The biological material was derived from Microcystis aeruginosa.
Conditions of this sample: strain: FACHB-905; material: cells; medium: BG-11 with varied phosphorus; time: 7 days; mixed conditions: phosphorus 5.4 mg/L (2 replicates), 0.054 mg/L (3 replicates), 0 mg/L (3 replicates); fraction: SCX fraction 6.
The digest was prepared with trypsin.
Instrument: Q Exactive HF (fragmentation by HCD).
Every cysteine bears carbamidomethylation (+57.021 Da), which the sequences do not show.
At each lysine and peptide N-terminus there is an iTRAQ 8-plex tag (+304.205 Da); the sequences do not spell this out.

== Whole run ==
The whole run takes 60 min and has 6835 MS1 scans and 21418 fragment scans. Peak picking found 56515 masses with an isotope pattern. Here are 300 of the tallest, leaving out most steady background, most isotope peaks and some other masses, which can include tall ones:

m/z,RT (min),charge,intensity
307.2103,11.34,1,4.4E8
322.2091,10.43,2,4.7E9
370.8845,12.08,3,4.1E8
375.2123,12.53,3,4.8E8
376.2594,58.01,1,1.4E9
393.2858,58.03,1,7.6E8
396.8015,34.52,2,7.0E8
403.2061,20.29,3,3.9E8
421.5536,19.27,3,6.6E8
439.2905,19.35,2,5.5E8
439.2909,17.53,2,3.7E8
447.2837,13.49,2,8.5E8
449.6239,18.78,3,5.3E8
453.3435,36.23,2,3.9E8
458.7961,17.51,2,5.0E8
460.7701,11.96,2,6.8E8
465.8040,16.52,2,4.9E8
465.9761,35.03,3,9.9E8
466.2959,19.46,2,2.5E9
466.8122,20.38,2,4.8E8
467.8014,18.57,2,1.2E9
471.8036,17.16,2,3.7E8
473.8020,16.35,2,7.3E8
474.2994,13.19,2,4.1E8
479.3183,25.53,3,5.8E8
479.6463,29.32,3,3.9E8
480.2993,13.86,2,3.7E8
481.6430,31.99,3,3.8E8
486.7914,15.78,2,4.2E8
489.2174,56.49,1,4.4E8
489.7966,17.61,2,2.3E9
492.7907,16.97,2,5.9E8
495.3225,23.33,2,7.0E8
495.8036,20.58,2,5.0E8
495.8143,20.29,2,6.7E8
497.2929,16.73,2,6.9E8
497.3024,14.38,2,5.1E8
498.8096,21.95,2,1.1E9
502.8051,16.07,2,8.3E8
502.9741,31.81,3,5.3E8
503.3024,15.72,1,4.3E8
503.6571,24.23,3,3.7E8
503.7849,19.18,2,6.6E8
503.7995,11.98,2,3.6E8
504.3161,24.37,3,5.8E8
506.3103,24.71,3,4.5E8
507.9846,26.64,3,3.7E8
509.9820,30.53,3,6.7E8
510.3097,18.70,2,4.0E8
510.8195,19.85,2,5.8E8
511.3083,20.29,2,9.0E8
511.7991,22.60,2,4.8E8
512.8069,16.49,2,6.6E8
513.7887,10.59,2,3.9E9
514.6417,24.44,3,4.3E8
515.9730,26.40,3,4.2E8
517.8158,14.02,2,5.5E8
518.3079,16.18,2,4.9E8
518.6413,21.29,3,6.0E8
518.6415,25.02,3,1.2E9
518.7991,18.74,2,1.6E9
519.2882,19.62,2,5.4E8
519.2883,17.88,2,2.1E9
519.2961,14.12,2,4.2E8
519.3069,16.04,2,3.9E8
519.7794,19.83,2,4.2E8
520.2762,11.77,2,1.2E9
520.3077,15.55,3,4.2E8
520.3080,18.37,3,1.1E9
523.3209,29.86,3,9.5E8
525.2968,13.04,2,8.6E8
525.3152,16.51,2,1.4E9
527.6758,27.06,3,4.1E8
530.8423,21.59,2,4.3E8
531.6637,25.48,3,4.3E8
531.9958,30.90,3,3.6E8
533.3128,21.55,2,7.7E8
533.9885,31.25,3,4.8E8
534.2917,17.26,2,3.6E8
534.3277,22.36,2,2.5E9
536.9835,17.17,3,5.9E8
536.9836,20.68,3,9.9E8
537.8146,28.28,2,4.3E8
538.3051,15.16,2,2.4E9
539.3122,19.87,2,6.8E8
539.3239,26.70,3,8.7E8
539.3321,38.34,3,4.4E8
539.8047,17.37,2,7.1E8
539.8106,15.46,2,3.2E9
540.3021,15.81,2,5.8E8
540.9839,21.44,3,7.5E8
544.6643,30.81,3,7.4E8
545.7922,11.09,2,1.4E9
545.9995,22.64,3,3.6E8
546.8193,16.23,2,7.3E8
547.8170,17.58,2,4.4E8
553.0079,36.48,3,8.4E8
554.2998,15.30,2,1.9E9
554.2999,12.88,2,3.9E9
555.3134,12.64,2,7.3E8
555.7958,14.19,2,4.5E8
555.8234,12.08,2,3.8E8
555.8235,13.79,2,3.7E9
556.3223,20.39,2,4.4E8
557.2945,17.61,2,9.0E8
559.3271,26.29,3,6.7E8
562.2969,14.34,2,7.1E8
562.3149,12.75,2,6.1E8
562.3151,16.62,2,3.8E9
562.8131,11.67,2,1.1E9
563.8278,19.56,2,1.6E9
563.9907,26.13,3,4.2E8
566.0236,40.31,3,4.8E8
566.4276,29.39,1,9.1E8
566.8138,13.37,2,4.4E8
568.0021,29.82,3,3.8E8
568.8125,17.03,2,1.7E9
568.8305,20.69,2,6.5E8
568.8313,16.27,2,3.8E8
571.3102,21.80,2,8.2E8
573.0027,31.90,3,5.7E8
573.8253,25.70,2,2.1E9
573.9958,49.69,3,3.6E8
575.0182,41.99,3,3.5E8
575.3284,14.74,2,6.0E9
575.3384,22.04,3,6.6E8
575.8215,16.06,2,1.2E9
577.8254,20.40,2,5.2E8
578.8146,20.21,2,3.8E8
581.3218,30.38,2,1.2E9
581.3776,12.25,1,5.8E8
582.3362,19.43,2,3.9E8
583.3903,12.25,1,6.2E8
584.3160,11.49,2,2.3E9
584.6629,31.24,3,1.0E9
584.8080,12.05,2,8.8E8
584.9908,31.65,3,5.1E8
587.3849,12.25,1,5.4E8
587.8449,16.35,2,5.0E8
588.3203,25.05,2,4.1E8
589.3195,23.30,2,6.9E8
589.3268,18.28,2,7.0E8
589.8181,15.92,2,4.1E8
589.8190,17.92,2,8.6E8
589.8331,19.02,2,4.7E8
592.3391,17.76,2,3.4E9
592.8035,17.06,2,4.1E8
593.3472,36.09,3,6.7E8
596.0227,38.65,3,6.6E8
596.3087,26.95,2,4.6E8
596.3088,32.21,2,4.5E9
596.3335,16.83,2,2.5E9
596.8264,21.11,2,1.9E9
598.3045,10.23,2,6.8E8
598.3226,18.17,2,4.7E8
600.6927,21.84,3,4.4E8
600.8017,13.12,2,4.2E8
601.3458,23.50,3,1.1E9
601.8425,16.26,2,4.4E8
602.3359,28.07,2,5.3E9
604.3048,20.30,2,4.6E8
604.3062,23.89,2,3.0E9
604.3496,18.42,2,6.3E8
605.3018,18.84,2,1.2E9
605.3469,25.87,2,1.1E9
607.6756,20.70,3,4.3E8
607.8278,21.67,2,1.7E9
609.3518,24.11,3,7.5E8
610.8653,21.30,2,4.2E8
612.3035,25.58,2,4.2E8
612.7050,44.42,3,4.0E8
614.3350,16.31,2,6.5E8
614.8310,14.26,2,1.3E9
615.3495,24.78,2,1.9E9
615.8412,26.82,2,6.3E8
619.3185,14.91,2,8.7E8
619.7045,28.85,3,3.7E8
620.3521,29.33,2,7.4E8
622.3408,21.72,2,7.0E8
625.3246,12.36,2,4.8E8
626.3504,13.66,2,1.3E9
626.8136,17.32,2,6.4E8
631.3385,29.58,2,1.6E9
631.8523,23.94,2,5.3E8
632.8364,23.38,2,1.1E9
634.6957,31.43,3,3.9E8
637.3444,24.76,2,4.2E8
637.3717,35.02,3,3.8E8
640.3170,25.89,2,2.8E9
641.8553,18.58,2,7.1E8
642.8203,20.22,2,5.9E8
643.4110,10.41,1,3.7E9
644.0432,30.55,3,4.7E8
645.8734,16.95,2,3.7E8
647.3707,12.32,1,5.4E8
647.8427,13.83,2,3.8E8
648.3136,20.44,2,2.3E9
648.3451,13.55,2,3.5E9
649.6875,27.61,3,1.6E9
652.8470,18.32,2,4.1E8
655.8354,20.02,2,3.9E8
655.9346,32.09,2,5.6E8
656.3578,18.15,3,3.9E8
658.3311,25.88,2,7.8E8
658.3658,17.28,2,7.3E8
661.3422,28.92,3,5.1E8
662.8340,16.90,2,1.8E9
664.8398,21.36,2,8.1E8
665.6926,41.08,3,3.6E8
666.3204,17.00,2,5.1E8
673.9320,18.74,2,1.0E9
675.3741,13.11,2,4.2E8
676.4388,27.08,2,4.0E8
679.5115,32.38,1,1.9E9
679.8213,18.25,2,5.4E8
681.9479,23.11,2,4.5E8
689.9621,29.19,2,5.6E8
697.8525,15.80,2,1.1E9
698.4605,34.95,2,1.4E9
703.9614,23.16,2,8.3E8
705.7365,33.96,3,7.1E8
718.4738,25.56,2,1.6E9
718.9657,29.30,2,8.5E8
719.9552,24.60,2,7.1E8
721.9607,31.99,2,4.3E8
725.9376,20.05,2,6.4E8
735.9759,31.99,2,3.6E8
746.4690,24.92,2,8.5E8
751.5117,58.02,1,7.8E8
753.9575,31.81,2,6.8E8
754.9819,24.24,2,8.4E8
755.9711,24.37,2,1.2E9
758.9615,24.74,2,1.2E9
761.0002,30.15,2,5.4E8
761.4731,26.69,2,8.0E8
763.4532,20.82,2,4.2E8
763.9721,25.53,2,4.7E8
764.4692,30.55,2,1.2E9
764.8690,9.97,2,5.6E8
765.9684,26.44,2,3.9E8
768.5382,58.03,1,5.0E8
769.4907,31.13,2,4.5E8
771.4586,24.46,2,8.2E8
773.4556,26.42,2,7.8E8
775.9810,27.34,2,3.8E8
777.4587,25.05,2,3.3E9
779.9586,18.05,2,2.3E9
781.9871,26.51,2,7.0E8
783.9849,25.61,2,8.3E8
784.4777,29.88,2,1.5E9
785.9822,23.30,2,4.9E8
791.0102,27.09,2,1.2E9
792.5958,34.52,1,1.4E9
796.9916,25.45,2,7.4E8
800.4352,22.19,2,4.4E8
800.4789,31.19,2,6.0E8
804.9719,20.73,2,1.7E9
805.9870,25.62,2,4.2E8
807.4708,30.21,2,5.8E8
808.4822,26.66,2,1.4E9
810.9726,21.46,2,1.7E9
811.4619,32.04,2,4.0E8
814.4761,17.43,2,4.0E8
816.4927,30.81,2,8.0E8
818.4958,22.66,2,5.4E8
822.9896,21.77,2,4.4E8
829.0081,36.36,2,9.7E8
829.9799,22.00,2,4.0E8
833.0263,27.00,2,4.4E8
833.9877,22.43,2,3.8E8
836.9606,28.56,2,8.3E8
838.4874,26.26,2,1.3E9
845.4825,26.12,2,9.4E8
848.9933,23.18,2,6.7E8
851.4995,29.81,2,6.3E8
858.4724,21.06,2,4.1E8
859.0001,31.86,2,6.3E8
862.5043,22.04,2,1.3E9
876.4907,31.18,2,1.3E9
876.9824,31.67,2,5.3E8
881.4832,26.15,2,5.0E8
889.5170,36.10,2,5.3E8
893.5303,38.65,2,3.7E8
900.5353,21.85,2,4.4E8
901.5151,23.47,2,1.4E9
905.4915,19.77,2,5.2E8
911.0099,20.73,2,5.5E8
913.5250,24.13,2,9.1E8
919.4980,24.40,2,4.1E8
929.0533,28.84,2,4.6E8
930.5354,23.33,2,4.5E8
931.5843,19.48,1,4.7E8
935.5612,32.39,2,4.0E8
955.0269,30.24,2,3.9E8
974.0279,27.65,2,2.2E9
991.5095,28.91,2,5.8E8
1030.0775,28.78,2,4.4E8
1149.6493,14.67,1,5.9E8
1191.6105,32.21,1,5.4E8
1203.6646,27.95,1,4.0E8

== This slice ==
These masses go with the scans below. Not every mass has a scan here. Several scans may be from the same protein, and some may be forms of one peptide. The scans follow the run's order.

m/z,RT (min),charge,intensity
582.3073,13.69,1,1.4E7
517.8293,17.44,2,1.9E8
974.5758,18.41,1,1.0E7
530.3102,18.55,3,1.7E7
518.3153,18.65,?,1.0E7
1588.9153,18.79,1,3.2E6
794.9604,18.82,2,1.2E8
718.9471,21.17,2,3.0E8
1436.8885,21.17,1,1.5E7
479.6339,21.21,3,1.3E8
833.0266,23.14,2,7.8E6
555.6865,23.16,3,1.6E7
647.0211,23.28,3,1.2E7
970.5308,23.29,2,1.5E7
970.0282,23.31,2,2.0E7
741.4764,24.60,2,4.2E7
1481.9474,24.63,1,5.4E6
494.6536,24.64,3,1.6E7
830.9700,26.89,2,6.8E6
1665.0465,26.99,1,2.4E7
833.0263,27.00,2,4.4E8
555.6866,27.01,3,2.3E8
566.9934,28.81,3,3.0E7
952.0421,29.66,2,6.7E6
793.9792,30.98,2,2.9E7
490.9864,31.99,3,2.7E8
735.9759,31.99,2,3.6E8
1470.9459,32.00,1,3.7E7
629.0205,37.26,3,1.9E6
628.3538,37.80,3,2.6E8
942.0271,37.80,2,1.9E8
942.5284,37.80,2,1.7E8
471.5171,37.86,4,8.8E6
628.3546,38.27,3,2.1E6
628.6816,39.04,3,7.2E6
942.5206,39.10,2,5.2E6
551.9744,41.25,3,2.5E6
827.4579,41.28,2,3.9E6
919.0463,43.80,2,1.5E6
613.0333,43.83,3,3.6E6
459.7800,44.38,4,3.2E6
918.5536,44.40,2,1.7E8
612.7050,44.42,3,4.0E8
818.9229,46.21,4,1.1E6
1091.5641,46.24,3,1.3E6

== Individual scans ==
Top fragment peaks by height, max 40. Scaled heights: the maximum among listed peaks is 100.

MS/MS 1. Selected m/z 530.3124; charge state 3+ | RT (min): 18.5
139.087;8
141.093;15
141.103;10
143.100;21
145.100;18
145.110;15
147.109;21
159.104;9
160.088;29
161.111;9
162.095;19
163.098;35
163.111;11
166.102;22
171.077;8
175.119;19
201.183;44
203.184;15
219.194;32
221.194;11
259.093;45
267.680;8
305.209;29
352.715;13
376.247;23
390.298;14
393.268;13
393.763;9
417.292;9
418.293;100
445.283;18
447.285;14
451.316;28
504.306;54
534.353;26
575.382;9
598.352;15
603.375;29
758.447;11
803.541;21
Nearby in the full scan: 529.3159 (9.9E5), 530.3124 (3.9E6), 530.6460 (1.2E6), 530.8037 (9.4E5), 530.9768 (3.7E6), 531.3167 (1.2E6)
Assignments: 305.209 -> tag ion | 376.247 -> b1 | 447.285 -> b2 | 451.316 -> y1 | 504.306 -> b3 | 534.353 -> y2-CH4SO | 575.382 -> a4 | 598.352 -> y2 | 603.375 -> b4
ID: AAGVTSTVM[Oxidation]K
Estimated probability: 0.99
From: Probable tRNA/rRNA methyltransferase (MAE_28400, B0JJM0)

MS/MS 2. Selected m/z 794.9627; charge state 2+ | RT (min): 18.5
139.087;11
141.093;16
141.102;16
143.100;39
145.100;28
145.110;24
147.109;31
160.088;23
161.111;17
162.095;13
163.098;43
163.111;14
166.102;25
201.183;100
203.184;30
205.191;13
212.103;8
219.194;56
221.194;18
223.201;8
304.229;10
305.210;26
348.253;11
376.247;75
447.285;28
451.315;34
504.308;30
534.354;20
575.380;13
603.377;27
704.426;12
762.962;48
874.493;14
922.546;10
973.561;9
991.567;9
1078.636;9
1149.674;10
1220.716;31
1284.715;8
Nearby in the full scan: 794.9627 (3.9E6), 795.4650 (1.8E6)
Same neutral mass as scan 1, at another charge and at about the same time. Recurring here: that scan's b1, b2, b3, b4 and y1.
Assignments: 305.210 -> tag ion | 348.253 -> a1 | 376.247 -> b1 | 447.285 -> b2 | 451.315 -> y1 | 504.308 -> b3 | 534.354 -> y2-CH4SO | 575.380 -> a4 | 603.377 -> b4 | 704.426 -> b5 | 762.962 -> precursor-CH4SO²⁺ | 874.493 -> b7-H2O | 922.546 -> y6-CH4SO | 973.561 -> b8-H2O | 991.567 -> b8 | 1078.636 -> y8-CH4SO | 1149.674 -> y9-CH4SO
ID: AAGVTSTVM[Oxidation]K
Estimated probability: 0.99
From: Probable tRNA/rRNA methyltransferase (MAE_28400, B0JJM0)

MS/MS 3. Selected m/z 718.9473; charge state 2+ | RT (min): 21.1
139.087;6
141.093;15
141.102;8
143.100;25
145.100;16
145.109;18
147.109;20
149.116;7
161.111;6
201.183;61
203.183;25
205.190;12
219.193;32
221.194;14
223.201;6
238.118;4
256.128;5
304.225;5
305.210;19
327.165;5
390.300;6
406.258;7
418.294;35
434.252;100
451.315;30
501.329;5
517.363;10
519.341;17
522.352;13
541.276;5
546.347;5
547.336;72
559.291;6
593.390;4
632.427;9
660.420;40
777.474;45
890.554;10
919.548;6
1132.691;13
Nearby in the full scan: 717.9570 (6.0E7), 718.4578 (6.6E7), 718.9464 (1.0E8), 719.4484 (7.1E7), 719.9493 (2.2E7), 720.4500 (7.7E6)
Assignments: 238.118 -> internal PSA-H2O | 256.128 -> internal PSA | 305.210 -> tag ion | 327.165 -> internal PSAA | 406.258 -> a1 | 434.252 -> b1 | 451.315 -> y1 | 519.341 -> a2 | 522.352 -> y2 | 547.336 -> b2 | 593.390 -> y3 | 632.427 -> a3 | 660.420 -> b3 | 777.474 -> y5 | 890.554 -> y6
ID: EIIPSAAK
Estimated probability: 0.99
From: Glucose-1-phosphate adenylyltransferase (glgC, B0JJI5)

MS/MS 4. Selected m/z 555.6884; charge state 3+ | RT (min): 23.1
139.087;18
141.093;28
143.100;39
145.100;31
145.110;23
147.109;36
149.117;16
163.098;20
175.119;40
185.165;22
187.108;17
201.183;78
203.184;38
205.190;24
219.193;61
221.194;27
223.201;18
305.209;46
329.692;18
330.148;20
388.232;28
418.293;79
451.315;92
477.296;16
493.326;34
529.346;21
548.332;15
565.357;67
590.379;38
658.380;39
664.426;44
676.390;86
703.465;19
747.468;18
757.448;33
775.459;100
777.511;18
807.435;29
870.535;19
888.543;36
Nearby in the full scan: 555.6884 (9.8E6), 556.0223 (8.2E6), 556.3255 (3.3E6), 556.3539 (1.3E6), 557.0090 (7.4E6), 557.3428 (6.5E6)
Assignments: 305.209 -> tag ion | 418.293 -> b1 | 451.315 -> y1 | 548.332 -> y2-NH3 | 565.357 -> y2 | 658.380 -> b4-H2O | 664.426 -> y3 | 676.390 -> b4 | 747.468 -> a5 | 757.448 -> b5-H2O | 775.459 -> b5 | 777.511 -> y4 | 870.535 -> b6-H2O | 888.543 -> b6
ID: IGSNVLIVNK
Estimated probability: 0.99
From: Glucose-1-phosphate adenylyltransferase (glgC, B0JJI5)

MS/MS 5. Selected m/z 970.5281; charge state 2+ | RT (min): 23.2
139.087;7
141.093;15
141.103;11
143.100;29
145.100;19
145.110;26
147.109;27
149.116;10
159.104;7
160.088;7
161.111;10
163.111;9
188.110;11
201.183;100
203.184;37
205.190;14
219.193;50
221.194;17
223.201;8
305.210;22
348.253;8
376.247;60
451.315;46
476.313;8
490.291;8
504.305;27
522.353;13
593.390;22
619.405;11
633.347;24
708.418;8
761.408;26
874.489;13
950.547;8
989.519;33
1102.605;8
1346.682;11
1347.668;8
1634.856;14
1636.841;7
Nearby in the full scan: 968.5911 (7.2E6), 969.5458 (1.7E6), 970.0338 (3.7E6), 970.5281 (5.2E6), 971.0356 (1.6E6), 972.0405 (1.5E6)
Assignments: 305.210 -> tag ion | 348.253 -> a1 | 376.247 -> b1 | 451.315 -> y1 | 476.313 -> a2 | 504.305 -> b2 | 522.353 -> y2 | 593.390 -> y3 | 633.347 -> b3 | 708.418 -> y4 | 761.408 -> b4 | 874.489 -> b5 | 950.547 -> y6 | 989.519 -> b6 | 1102.605 -> b7 | 1346.682 -> b9
ID: AQEQLDLEDAAK at M+1
Estimated probability: 0.99
From: Signal recognition particle protein (ffh, B0JYF2)

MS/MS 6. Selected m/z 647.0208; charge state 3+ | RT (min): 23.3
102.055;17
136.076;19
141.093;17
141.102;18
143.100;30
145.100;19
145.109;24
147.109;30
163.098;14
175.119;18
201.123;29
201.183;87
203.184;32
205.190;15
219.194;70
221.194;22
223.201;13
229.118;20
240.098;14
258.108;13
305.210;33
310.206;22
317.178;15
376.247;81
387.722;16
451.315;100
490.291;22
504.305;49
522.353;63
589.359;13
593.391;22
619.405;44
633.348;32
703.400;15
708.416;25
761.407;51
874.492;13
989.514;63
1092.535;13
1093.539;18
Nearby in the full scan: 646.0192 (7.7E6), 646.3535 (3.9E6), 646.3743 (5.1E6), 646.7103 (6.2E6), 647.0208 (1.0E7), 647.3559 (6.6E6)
Assignments: 102.055 -> imm E | 201.123 -> internal LD-CO | 229.118 -> internal LD | 240.098 -> internal QE-H2O | 258.108 -> internal QE | 305.210 -> tag ion | 376.247 -> b1 | 451.315 -> y1 | 504.305 -> b2 | 522.353 -> y2 | 593.391 -> y3 | 633.348 -> b3 | 708.416 -> y4 | 761.407 -> b4 | 874.492 -> b5 | 989.514 -> b6
ID: AQEQLDLEDAAK
Estimated probability: 0.99
From: Signal recognition particle protein (ffh, B0JYF2)

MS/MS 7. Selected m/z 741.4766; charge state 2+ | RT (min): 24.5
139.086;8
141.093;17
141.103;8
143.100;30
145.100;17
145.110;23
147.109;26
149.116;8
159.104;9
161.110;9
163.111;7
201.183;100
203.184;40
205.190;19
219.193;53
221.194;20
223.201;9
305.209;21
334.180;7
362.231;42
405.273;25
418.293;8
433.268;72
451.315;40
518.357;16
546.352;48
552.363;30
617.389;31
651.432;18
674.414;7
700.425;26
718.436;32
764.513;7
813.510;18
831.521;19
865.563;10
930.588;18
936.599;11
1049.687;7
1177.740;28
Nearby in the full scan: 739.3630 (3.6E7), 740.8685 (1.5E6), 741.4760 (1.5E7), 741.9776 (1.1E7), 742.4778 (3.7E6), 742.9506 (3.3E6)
Assignments: 305.209 -> tag ion | 362.231 -> b1 | 405.273 -> a2 | 433.268 -> b2 | 451.315 -> y1 | 518.357 -> a3 | 546.352 -> b3 | 552.363 -> y2 | 617.389 -> b4 | 651.432 -> y3 | 700.425 -> b5-H2O | 718.436 -> b5 | 764.513 -> y4 | 813.510 -> b6-H2O | 831.521 -> b6 | 865.563 -> y5 | 930.588 -> b7 | 936.599 -> y6 | 1049.687 -> y7
ID: GAIATIVTK
Estimated probability: 0.99
From: UTP--glucose-1-phosphate uridylyltransferase (cugP, B0JTK6)

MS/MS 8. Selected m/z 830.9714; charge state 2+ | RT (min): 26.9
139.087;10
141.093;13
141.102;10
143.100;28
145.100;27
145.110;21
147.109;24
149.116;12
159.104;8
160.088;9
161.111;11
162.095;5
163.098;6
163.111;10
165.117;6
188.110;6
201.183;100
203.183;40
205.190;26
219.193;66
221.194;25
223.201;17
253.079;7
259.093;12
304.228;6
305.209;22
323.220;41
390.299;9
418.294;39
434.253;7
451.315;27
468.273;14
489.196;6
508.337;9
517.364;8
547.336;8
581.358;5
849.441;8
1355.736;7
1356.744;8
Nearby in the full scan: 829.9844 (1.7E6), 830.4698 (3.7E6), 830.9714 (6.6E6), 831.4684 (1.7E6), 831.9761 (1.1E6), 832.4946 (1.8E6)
Assignments: 305.209 -> tag ion | 390.299 -> a1 | 418.294 -> b1 | 451.315 -> y1 | 508.337 -> y2 | 517.364 -> b2 | 849.441 -> b5
ID: LVCGDVGFGK at M+1
Estimated probability: 0.80
From: Transcription-repair-coupling factor (mfd, B0JXS5), if the peptide is right

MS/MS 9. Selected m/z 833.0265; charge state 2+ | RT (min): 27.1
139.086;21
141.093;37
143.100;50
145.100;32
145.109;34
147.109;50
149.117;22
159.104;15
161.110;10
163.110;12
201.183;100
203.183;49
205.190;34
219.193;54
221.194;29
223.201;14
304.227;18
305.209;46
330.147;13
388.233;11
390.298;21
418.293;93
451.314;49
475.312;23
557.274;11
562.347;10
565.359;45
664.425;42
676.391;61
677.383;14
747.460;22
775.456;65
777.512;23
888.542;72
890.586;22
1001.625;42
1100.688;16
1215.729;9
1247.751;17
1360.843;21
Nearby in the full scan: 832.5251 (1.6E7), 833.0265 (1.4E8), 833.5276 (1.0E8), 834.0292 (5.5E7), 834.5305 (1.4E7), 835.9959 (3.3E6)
The same neutral mass as scan 4, at another charge, but 4 min later. The peaks in common include scan 4's b1, b4, b5, b6, y1, y2, y3 and y4.
Assignments: 305.209 -> tag ion | 390.298 -> a1 | 418.293 -> b1 | 451.314 -> y1 | 475.312 -> b2 | 562.347 -> b3 | 565.359 -> y2 | 664.425 -> y3 | 676.391 -> b4 | 747.460 -> a5 | 775.456 -> b5 | 777.512 -> y4 | 888.542 -> b6 | 890.586 -> y5 | 1001.625 -> b7 | 1100.688 -> b8 | 1247.751 -> y9
ID: IGSNVLIVNK
Estimated probability: 0.99
From: Glucose-1-phosphate adenylyltransferase (glgC, B0JJI5)

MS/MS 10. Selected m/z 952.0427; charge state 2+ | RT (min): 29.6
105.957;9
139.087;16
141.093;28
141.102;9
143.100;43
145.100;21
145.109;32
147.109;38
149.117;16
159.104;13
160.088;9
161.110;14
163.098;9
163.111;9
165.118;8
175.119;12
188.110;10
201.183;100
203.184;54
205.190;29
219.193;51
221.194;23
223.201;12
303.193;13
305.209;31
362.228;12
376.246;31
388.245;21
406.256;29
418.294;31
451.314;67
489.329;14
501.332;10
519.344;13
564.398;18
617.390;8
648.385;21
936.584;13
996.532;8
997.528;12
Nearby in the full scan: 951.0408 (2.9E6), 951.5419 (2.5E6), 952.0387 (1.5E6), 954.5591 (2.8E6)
Assignments: 305.209 -> tag ion | 406.256 -> b1 | 451.314 -> y1 | 501.332 -> b2-H2O | 519.344 -> b2 | 564.398 -> y2 | 648.385 -> b3
ID: TIEFNNDSILK at M+1
Estimated probability: 0.98
From: Ferric uptake regulation protein (fur, B0JNV0)

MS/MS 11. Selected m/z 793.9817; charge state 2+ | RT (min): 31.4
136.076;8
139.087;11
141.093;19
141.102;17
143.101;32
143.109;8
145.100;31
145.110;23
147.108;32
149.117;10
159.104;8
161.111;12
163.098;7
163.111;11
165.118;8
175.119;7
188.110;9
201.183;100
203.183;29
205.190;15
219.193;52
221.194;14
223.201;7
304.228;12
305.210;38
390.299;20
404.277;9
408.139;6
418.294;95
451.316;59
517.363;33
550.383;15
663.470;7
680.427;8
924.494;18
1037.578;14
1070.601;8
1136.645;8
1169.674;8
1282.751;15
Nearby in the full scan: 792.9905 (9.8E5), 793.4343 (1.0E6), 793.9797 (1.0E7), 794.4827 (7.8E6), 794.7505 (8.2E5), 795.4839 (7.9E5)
Assignments: 136.076 -> imm Y | 305.210 -> tag ion | 390.299 -> a1 | 408.139 -> internal YDE | 418.294 -> b1 | 451.316 -> y1 | 517.363 -> b2 | 550.383 -> y2 | 663.470 -> y3 | 680.427 -> b3 | 924.494 -> b5 | 1037.578 -> b6 | 1070.601 -> y6 | 1136.645 -> b7 | 1169.674 -> y7
ID: IVYDELVK
Estimated probability: 0.85
From: Signal recognition particle protein (ffh, B0JYF2)

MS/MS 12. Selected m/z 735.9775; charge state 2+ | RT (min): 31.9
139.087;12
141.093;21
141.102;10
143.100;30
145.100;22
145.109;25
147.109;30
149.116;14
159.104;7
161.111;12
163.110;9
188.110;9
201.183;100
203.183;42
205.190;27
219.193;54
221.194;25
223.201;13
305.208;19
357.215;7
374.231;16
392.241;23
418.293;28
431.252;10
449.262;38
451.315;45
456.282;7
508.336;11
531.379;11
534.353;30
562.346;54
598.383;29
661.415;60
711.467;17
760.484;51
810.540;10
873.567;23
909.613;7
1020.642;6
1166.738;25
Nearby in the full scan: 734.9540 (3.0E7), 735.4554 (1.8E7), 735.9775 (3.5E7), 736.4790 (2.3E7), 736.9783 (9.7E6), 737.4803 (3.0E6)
Assignments: 305.208 -> tag ion | 392.241 -> b1 | 431.252 -> b2-H2O | 449.262 -> b2 | 451.315 -> y1 | 534.353 -> a3 | 562.346 -> b3 | 598.383 -> y2 | 661.415 -> b4 | 711.467 -> y3 | 760.484 -> b5 | 810.540 -> y4 | 873.567 -> b6 | 909.613 -> y5 | 1020.642 -> b7
ID: SGIVVIFK
Estimated probability: 0.99
From: Glucose-1-phosphate adenylyltransferase (glgC, B0JJI5)

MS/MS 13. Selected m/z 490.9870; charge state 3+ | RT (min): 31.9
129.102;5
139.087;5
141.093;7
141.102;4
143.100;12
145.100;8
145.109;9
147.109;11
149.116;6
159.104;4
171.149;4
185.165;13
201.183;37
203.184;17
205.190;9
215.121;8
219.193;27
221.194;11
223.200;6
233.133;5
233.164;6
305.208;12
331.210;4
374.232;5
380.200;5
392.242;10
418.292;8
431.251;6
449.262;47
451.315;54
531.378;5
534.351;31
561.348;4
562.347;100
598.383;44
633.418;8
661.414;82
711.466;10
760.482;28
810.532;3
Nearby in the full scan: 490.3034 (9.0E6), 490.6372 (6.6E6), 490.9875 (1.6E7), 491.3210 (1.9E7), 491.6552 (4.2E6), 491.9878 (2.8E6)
The same neutral mass as scan 12, in a different charge state and at about the same time. Recurring here: that scan's b2, b3, b4, b5, y1, y2, y3 and y4.
Assignments: 305.208 -> tag ion | 392.242 -> b1 | 431.251 -> b2-H2O | 449.262 -> b2 | 451.315 -> y1 | 534.351 -> a3 | 562.347 -> b3 | 598.383 -> y2 | 633.418 -> a4 | 661.414 -> b4 | 711.466 -> y3 | 760.482 -> b5 | 810.532 -> y4
ID: SGIVVIFK
Estimated probability: 0.99
From: Glucose-1-phosphate adenylyltransferase (glgC, B0JJI5)

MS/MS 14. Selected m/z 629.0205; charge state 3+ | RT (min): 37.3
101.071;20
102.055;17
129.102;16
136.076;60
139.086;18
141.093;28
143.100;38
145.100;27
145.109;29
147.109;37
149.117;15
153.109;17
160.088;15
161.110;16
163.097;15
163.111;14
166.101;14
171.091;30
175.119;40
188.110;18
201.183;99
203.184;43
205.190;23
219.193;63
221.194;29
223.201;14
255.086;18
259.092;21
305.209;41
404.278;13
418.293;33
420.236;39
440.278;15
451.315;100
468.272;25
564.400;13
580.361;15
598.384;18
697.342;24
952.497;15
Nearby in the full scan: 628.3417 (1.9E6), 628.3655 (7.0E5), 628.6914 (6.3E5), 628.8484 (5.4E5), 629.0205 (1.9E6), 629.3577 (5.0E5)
Assignments: nothing assigned
ID: no confident match

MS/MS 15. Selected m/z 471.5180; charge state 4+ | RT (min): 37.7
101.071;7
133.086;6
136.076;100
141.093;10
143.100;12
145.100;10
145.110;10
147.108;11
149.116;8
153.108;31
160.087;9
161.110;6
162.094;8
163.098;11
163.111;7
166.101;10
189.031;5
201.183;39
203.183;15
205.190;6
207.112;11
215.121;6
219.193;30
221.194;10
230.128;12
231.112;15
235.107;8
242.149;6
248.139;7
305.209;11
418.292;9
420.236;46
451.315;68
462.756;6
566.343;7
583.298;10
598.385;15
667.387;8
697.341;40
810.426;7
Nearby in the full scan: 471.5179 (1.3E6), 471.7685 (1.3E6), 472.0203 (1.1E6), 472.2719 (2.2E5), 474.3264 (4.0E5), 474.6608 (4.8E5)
Assignments: 101.071 -> imm Q | 136.076 -> imm Y | 207.112 -> internal AY-CO | 235.107 -> internal AY | 242.149 -> internal LQ | 305.209 -> tag ion | 420.236 -> b1 | 451.315 -> y1 | 583.298 -> b2 | 598.385 -> y2 | 697.341 -> b3 | 810.426 -> b4
ID: DYNLQAYLFK
Estimated probability: 0.99
From: Glucose-1-phosphate adenylyltransferase (glgC, B0JJI5)

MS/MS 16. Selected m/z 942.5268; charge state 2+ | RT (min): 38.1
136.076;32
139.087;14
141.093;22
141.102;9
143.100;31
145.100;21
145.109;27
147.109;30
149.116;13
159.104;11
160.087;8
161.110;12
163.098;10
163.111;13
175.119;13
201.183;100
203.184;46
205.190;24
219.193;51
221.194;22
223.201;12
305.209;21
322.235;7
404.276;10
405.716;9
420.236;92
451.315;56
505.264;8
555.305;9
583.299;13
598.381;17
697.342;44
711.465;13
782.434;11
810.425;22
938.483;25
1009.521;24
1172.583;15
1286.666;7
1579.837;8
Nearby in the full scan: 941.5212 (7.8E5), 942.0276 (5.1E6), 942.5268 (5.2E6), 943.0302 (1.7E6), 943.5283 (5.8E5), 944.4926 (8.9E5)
Assignments: 136.076 -> imm Y | 305.209 -> tag ion | 420.236 -> b1 | 451.315 -> y1 | 555.305 -> a2 | 583.299 -> b2 | 598.381 -> y2 | 697.342 -> b3 | 711.465 -> y3 | 782.434 -> a4 | 810.425 -> b4 | 938.483 -> b5 | 1009.521 -> b6 | 1172.583 -> b7
ID: DYNLQAYLFK at M+1
Estimated probability: 0.99
From: Glucose-1-phosphate adenylyltransferase (glgC, B0JJI5)

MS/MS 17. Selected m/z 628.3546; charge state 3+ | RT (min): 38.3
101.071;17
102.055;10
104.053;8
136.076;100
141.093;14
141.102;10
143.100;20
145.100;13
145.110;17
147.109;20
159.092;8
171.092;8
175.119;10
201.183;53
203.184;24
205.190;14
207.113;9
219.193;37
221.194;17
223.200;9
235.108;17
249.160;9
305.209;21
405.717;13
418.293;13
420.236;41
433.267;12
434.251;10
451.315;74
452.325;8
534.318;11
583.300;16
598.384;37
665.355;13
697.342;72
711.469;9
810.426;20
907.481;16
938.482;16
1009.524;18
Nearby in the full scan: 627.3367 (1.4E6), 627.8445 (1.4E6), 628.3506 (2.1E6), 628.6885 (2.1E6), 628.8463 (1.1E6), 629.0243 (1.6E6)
Same neutral mass as scan 15, in a different charge state. Shared peaks include scan 15's b1, b2, b3, b4, y1 and y2.
Assignments: 101.071 -> imm Q | 136.076 -> imm Y | 207.113 -> internal AY-CO | 235.108 -> internal AY | 305.209 -> tag ion | 420.236 -> b1 | 434.251 -> y8³⁺ | 451.315 -> y1 | 583.300 -> b2 | 598.384 -> y2 | 697.342 -> b3 | 711.469 -> y3 | 810.426 -> b4 | 938.482 -> b5 | 1009.524 -> b6
ID: DYNLQAYLFK
Estimated probability: 0.99
From: Glucose-1-phosphate adenylyltransferase (glgC, B0JJI5)

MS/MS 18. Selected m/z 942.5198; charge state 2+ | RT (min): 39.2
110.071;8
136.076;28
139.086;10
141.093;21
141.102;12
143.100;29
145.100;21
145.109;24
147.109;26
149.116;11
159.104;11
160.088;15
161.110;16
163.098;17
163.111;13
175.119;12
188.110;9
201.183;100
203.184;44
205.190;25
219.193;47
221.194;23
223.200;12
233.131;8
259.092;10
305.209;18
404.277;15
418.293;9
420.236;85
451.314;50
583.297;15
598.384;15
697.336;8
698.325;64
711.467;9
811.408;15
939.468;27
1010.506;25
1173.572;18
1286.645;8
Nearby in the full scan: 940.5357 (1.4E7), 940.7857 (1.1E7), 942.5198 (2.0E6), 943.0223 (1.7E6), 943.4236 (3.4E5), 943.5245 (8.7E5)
Against scan 15, the neutral mass is about 0.98 Da heavier. Recurring here: scan 15's b1, b2, y1 and y2. Moved by the same mass: scan 15's b3 to 698.325, b4 to 811.408.
Assignments: 136.076 -> imm Y | 305.209 -> tag ion | 420.236 -> b1 | 451.314 -> y1 | 583.297 -> b2 | 598.384 -> y2 | 698.325 -> b3 | 711.467 -> y3 | 811.408 -> b4 | 939.468 -> b5 | 1010.506 -> b6 | 1173.572 -> b7 | 1286.645 -> b8
ID: DYN[Deamidated]LQAYLFK
Estimated probability: 0.99
From: Glucose-1-phosphate adenylyltransferase (glgC, B0JJI5)

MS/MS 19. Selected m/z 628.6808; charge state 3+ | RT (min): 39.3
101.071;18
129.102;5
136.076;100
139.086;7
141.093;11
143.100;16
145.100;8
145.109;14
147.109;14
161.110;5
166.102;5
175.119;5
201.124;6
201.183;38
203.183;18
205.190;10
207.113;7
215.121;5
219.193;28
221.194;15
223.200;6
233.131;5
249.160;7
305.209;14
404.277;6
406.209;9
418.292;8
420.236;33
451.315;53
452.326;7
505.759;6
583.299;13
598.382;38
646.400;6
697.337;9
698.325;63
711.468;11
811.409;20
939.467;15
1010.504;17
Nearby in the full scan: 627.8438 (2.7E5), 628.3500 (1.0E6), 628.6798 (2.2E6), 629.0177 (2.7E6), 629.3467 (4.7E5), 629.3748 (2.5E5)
The same neutral mass as scan 18, in a different charge state and at about the same time. Recurring here: scan 18's b2, b3, b4, b5, b6, y1, y2 and y3.
Assignments: 101.071 -> imm Q | 136.076 -> imm Y | 305.209 -> tag ion | 420.236 -> b1 | 451.315 -> y1 | 583.299 -> b2 | 598.382 -> y2 | 698.325 -> b3 | 711.468 -> y3 | 811.409 -> b4 | 939.467 -> b5 | 1010.504 -> b6
ID: DYN[Deamidated]LQAYLFK
Estimated probability: 0.99
From: Glucose-1-phosphate adenylyltransferase (glgC, B0JJI5)

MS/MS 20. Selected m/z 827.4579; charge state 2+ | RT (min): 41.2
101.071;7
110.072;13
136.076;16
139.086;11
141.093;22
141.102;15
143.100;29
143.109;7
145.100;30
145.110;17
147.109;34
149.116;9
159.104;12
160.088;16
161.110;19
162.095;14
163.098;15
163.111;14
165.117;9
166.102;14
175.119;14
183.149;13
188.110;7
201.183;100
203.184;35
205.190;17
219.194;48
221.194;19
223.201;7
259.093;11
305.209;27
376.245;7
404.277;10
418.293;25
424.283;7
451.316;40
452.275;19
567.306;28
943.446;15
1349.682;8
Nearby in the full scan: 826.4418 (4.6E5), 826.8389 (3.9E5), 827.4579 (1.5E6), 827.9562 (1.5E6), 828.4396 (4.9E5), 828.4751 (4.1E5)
Assignments: 424.283 -> a1 | 451.316 -> y1 | 452.275 -> b1 | 567.306 -> b2 | 943.446 -> b5
ID: FDFNDFLK
Estimated probability: 0.90
From: Signal recognition particle protein (ffh, B0JYF2)

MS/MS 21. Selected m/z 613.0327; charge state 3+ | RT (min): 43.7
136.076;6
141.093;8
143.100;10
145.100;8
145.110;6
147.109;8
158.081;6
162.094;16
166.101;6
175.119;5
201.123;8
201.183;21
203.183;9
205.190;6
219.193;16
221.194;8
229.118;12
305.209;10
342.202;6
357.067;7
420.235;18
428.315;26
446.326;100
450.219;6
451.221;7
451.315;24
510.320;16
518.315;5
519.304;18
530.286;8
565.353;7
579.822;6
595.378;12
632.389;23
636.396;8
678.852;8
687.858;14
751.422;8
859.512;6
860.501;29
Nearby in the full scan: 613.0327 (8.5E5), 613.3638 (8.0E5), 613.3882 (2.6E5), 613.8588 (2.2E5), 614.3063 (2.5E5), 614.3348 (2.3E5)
Assignments: 305.209 -> tag ion | 342.202 -> internal LID | 420.235 -> b1 | 451.315 -> y1 | 519.304 -> b2 | 565.353 -> y2 | 632.389 -> b3 | 636.396 -> y3 | 751.422 -> y4 | 860.501 -> b5
ID: N[Deamidated]VLIDLLDANK
Estimated probability: 0.99
From: Glucose-1-phosphate adenylyltransferase (glgC, B0JJI5)

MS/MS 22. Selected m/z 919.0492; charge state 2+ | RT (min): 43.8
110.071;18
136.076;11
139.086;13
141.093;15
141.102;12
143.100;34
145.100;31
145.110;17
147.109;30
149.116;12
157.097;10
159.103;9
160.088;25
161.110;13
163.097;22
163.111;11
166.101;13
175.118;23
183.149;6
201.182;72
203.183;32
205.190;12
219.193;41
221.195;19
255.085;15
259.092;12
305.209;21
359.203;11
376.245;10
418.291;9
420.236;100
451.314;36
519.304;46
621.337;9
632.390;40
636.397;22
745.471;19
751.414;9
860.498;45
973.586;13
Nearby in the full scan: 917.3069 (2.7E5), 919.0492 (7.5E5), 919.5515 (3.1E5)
Same neutral mass as scan 21, at another charge and at about the same time. The peaks in common include that scan's b1, b2, b3, b5, y1, y3 and y4.
Assignments: 305.209 -> tag ion | 420.236 -> b1 | 451.314 -> y1 | 519.304 -> b2 | 632.390 -> b3 | 636.397 -> y3 | 745.471 -> b4 | 751.414 -> y4 | 860.498 -> b5 | 973.586 -> b6
ID: N[Deamidated]VLIDLLDANK
Estimated probability: 0.99
From: Glucose-1-phosphate adenylyltransferase (glgC, B0JJI5)

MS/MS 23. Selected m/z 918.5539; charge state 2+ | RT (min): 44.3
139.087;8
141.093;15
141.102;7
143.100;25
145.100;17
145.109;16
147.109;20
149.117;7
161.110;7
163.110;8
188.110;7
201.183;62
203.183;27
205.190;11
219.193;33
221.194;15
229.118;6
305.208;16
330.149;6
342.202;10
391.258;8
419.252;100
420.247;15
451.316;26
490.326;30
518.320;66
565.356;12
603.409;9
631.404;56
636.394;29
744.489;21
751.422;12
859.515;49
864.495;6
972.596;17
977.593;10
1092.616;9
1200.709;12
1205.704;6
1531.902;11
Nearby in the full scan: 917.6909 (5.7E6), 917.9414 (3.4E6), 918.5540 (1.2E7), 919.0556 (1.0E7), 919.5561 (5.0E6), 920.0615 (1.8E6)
Against scan 21, this peptide measures about 0.98 Da lighter. The peaks in common include that scan's y1, y2, y3 and y4. Moved by the same mass: scan 21's b1 to 419.252, b2 to 518.320, b3 to 631.404, b5 to 859.515.
Assignments: 229.118 -> internal ID | 305.208 -> tag ion | 342.202 -> internal LID | 391.258 -> a1 | 419.252 -> b1 | 451.316 -> y1 | 490.326 -> a2 | 518.320 -> b2 | 565.356 -> y2 | 603.409 -> a3 | 631.404 -> b3 | 636.394 -> y3 | 744.489 -> b4 | 751.422 -> y4 | 859.515 -> b5 | 972.596 -> b6 | 977.593 -> y6 | 1092.616 -> y7 | 1200.709 -> b8 | 1205.704 -> y8
ID: NVLIDLLDANK
Estimated probability: 0.99
From: Glucose-1-phosphate adenylyltransferase (glgC, B0JJI5)

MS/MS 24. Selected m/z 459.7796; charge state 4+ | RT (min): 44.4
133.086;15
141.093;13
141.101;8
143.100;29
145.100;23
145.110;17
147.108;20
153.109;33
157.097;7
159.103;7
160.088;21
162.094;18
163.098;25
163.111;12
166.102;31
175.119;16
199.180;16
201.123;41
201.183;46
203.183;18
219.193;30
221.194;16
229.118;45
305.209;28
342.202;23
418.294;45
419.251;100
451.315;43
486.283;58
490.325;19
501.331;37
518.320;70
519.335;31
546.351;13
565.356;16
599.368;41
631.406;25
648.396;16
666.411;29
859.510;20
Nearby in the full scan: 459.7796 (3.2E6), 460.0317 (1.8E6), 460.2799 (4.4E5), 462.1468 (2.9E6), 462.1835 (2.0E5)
Same neutral mass as scan 23, at another charge and at about the same time. Recurring here: that scan's b1, b2, b3, b5, y1 and y2.
Assignments: 305.209 -> tag ion | 342.202 -> internal LID | 419.251 -> b1 | 451.315 -> y1 | 490.325 -> a2 | 518.320 -> b2 | 565.356 -> y2 | 631.406 -> b3 | 859.510 -> b5
ID: NVLIDLLDANK
Estimated probability: 0.99
From: Glucose-1-phosphate adenylyltransferase (glgC, B0JJI5)

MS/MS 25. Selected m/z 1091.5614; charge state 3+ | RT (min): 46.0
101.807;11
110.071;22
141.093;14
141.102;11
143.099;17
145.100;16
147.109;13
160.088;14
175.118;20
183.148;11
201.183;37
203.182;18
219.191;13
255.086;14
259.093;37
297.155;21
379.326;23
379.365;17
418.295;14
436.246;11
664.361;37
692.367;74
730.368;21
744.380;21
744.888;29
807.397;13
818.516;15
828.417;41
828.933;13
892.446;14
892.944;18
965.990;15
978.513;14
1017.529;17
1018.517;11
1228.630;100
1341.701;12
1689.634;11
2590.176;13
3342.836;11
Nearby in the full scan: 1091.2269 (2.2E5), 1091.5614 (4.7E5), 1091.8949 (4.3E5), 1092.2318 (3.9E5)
Assignments: 110.071 -> imm H | 175.118 -> y1 | 297.155 -> internal PAQ | 664.361 -> b9²⁺ | 692.367 -> y6 | 744.380 -> b10²⁺ | 744.888 -> y13²⁺ | 807.397 -> y7 | 818.516 -> b5 | 828.417 -> b12²⁺ | 892.446 -> b13²⁺ | 892.944 -> b13²⁺ iso1 | 965.990 -> b14²⁺ | 1017.529 -> y9 | 1228.630 -> y11 | 1341.701 -> y12
ID: TVSLLQEHDCPAQFIPNPLDFGAIER at M+1
Estimated probability: 0.90
From: Transcription-repair-coupling factor (mfd, B0JXS5)

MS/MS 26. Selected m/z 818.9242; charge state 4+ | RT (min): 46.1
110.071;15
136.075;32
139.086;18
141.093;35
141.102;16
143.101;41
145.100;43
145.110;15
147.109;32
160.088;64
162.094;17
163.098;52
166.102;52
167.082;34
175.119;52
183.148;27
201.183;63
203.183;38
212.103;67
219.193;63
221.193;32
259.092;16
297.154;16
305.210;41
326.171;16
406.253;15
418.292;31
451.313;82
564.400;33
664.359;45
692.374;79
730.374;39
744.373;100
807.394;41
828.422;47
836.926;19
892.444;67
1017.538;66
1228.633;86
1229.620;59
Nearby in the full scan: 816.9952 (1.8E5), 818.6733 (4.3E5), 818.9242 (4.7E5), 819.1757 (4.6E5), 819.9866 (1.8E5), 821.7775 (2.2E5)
Assignments: 110.071 -> imm H | 175.119 -> y1 | 297.154 -> internal PAQ | 305.210 -> tag ion | 326.171 -> internal PLD | 406.253 -> b1 | 664.359 -> b9²⁺ | 692.374 -> y6 | 744.373 -> b10²⁺ | 807.394 -> y7 | 828.422 -> b12²⁺ | 892.444 -> b13²⁺ | 1017.538 -> y9 | 1228.633 -> y11
ID: TVSLLQEHDCPAQFIPNPLDFGAIER at M+1
Estimated probability: 0.85
From: Transcription-repair-coupling factor (mfd, B0JXS5)

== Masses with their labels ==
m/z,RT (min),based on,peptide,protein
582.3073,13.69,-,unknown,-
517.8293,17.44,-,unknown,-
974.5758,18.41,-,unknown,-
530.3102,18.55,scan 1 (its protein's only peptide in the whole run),AAGVTSTVM[Oxidation]K,Probable tRNA/rRNA methyltransferase (B0JJM0) (rests on one peptide)
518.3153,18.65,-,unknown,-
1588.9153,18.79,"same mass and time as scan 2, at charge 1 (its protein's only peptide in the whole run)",AAGVTSTVM[Oxidation]K,Probable tRNA/rRNA methyltransferase (B0JJM0) (rests on one peptide)
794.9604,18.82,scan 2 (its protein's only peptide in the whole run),AAGVTSTVM[Oxidation]K,Probable tRNA/rRNA methyltransferase (B0JJM0) (rests on one peptide)
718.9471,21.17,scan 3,EIIPSAAK,glgC
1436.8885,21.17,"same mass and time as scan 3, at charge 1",EIIPSAAK,glgC
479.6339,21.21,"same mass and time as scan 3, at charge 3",EIIPSAAK,glgC
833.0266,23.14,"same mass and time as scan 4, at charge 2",IGSNVLIVNK,glgC
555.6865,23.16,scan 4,IGSNVLIVNK,glgC
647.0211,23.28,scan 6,AQEQLDLEDAAK,ffh
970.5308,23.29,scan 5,AQEQLDLEDAAK at M+1,ffh
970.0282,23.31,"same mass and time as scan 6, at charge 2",AQEQLDLEDAAK,ffh
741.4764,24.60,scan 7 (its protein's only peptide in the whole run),GAIATIVTK,cugP (rests on one peptide)
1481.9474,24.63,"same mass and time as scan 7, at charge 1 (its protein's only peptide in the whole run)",GAIATIVTK,cugP (rests on one peptide)
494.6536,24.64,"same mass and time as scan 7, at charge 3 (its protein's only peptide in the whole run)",GAIATIVTK,cugP (rests on one peptide)
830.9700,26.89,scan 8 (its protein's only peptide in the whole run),LVCGDVGFGK at M+1 (uncertain),"mfd, if the peptide is right (rests on one peptide)"
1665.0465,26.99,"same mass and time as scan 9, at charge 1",IGSNVLIVNK,glgC
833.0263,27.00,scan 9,IGSNVLIVNK,glgC
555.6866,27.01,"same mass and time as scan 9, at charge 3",IGSNVLIVNK,glgC
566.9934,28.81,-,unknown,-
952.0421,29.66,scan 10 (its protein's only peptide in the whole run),TIEFNNDSILK at M+1,fur (rests on one peptide)
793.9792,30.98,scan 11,IVYDELVK,ffh
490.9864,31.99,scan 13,SGIVVIFK,glgC
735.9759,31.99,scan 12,SGIVVIFK,glgC
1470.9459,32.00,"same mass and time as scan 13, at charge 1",SGIVVIFK,glgC
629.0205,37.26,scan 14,unknown,-
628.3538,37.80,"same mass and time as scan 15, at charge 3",DYNLQAYLFK,glgC
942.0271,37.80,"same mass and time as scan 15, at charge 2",DYNLQAYLFK,glgC
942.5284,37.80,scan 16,DYNLQAYLFK at M+1,glgC
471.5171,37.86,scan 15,DYNLQAYLFK,glgC
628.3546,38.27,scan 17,DYNLQAYLFK,glgC
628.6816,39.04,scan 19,DYN[Deamidated]LQAYLFK,glgC
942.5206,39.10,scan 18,DYN[Deamidated]LQAYLFK,glgC
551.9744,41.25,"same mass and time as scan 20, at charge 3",FDFNDFLK,ffh
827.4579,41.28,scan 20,FDFNDFLK,ffh
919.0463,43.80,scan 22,N[Deamidated]VLIDLLDANK,glgC
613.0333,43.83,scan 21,N[Deamidated]VLIDLLDANK,glgC
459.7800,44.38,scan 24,NVLIDLLDANK,glgC
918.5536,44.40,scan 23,NVLIDLLDANK,glgC
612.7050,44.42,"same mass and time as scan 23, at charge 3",NVLIDLLDANK,glgC
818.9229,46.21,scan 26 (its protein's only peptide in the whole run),TVSLLQEHDCPAQFIPNPLDFGAIER at M+1,mfd (rests on one peptide)
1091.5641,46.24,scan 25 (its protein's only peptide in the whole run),TVSLLQEHDCPAQFIPNPLDFGAIER at M+1,mfd (rests on one peptide)

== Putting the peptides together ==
- Scans 3, 4, 9, 12, 13, 15, 16, 17, 18, 19, 21, 22, 23 and 24: 5 peptides of Glucose-1-phosphate adenylyltransferase (glgC, B0JJI5). These scans cover residues 218-228, 236-253, 386-395 and 412-419 of its 429 residues.
- Scans 5, 6, 11 and 20: 3 peptides of Signal recognition particle protein (ffh, B0JYF2). These scans cover residues 77-84, 306-317 and 327-334 of its 478 residues.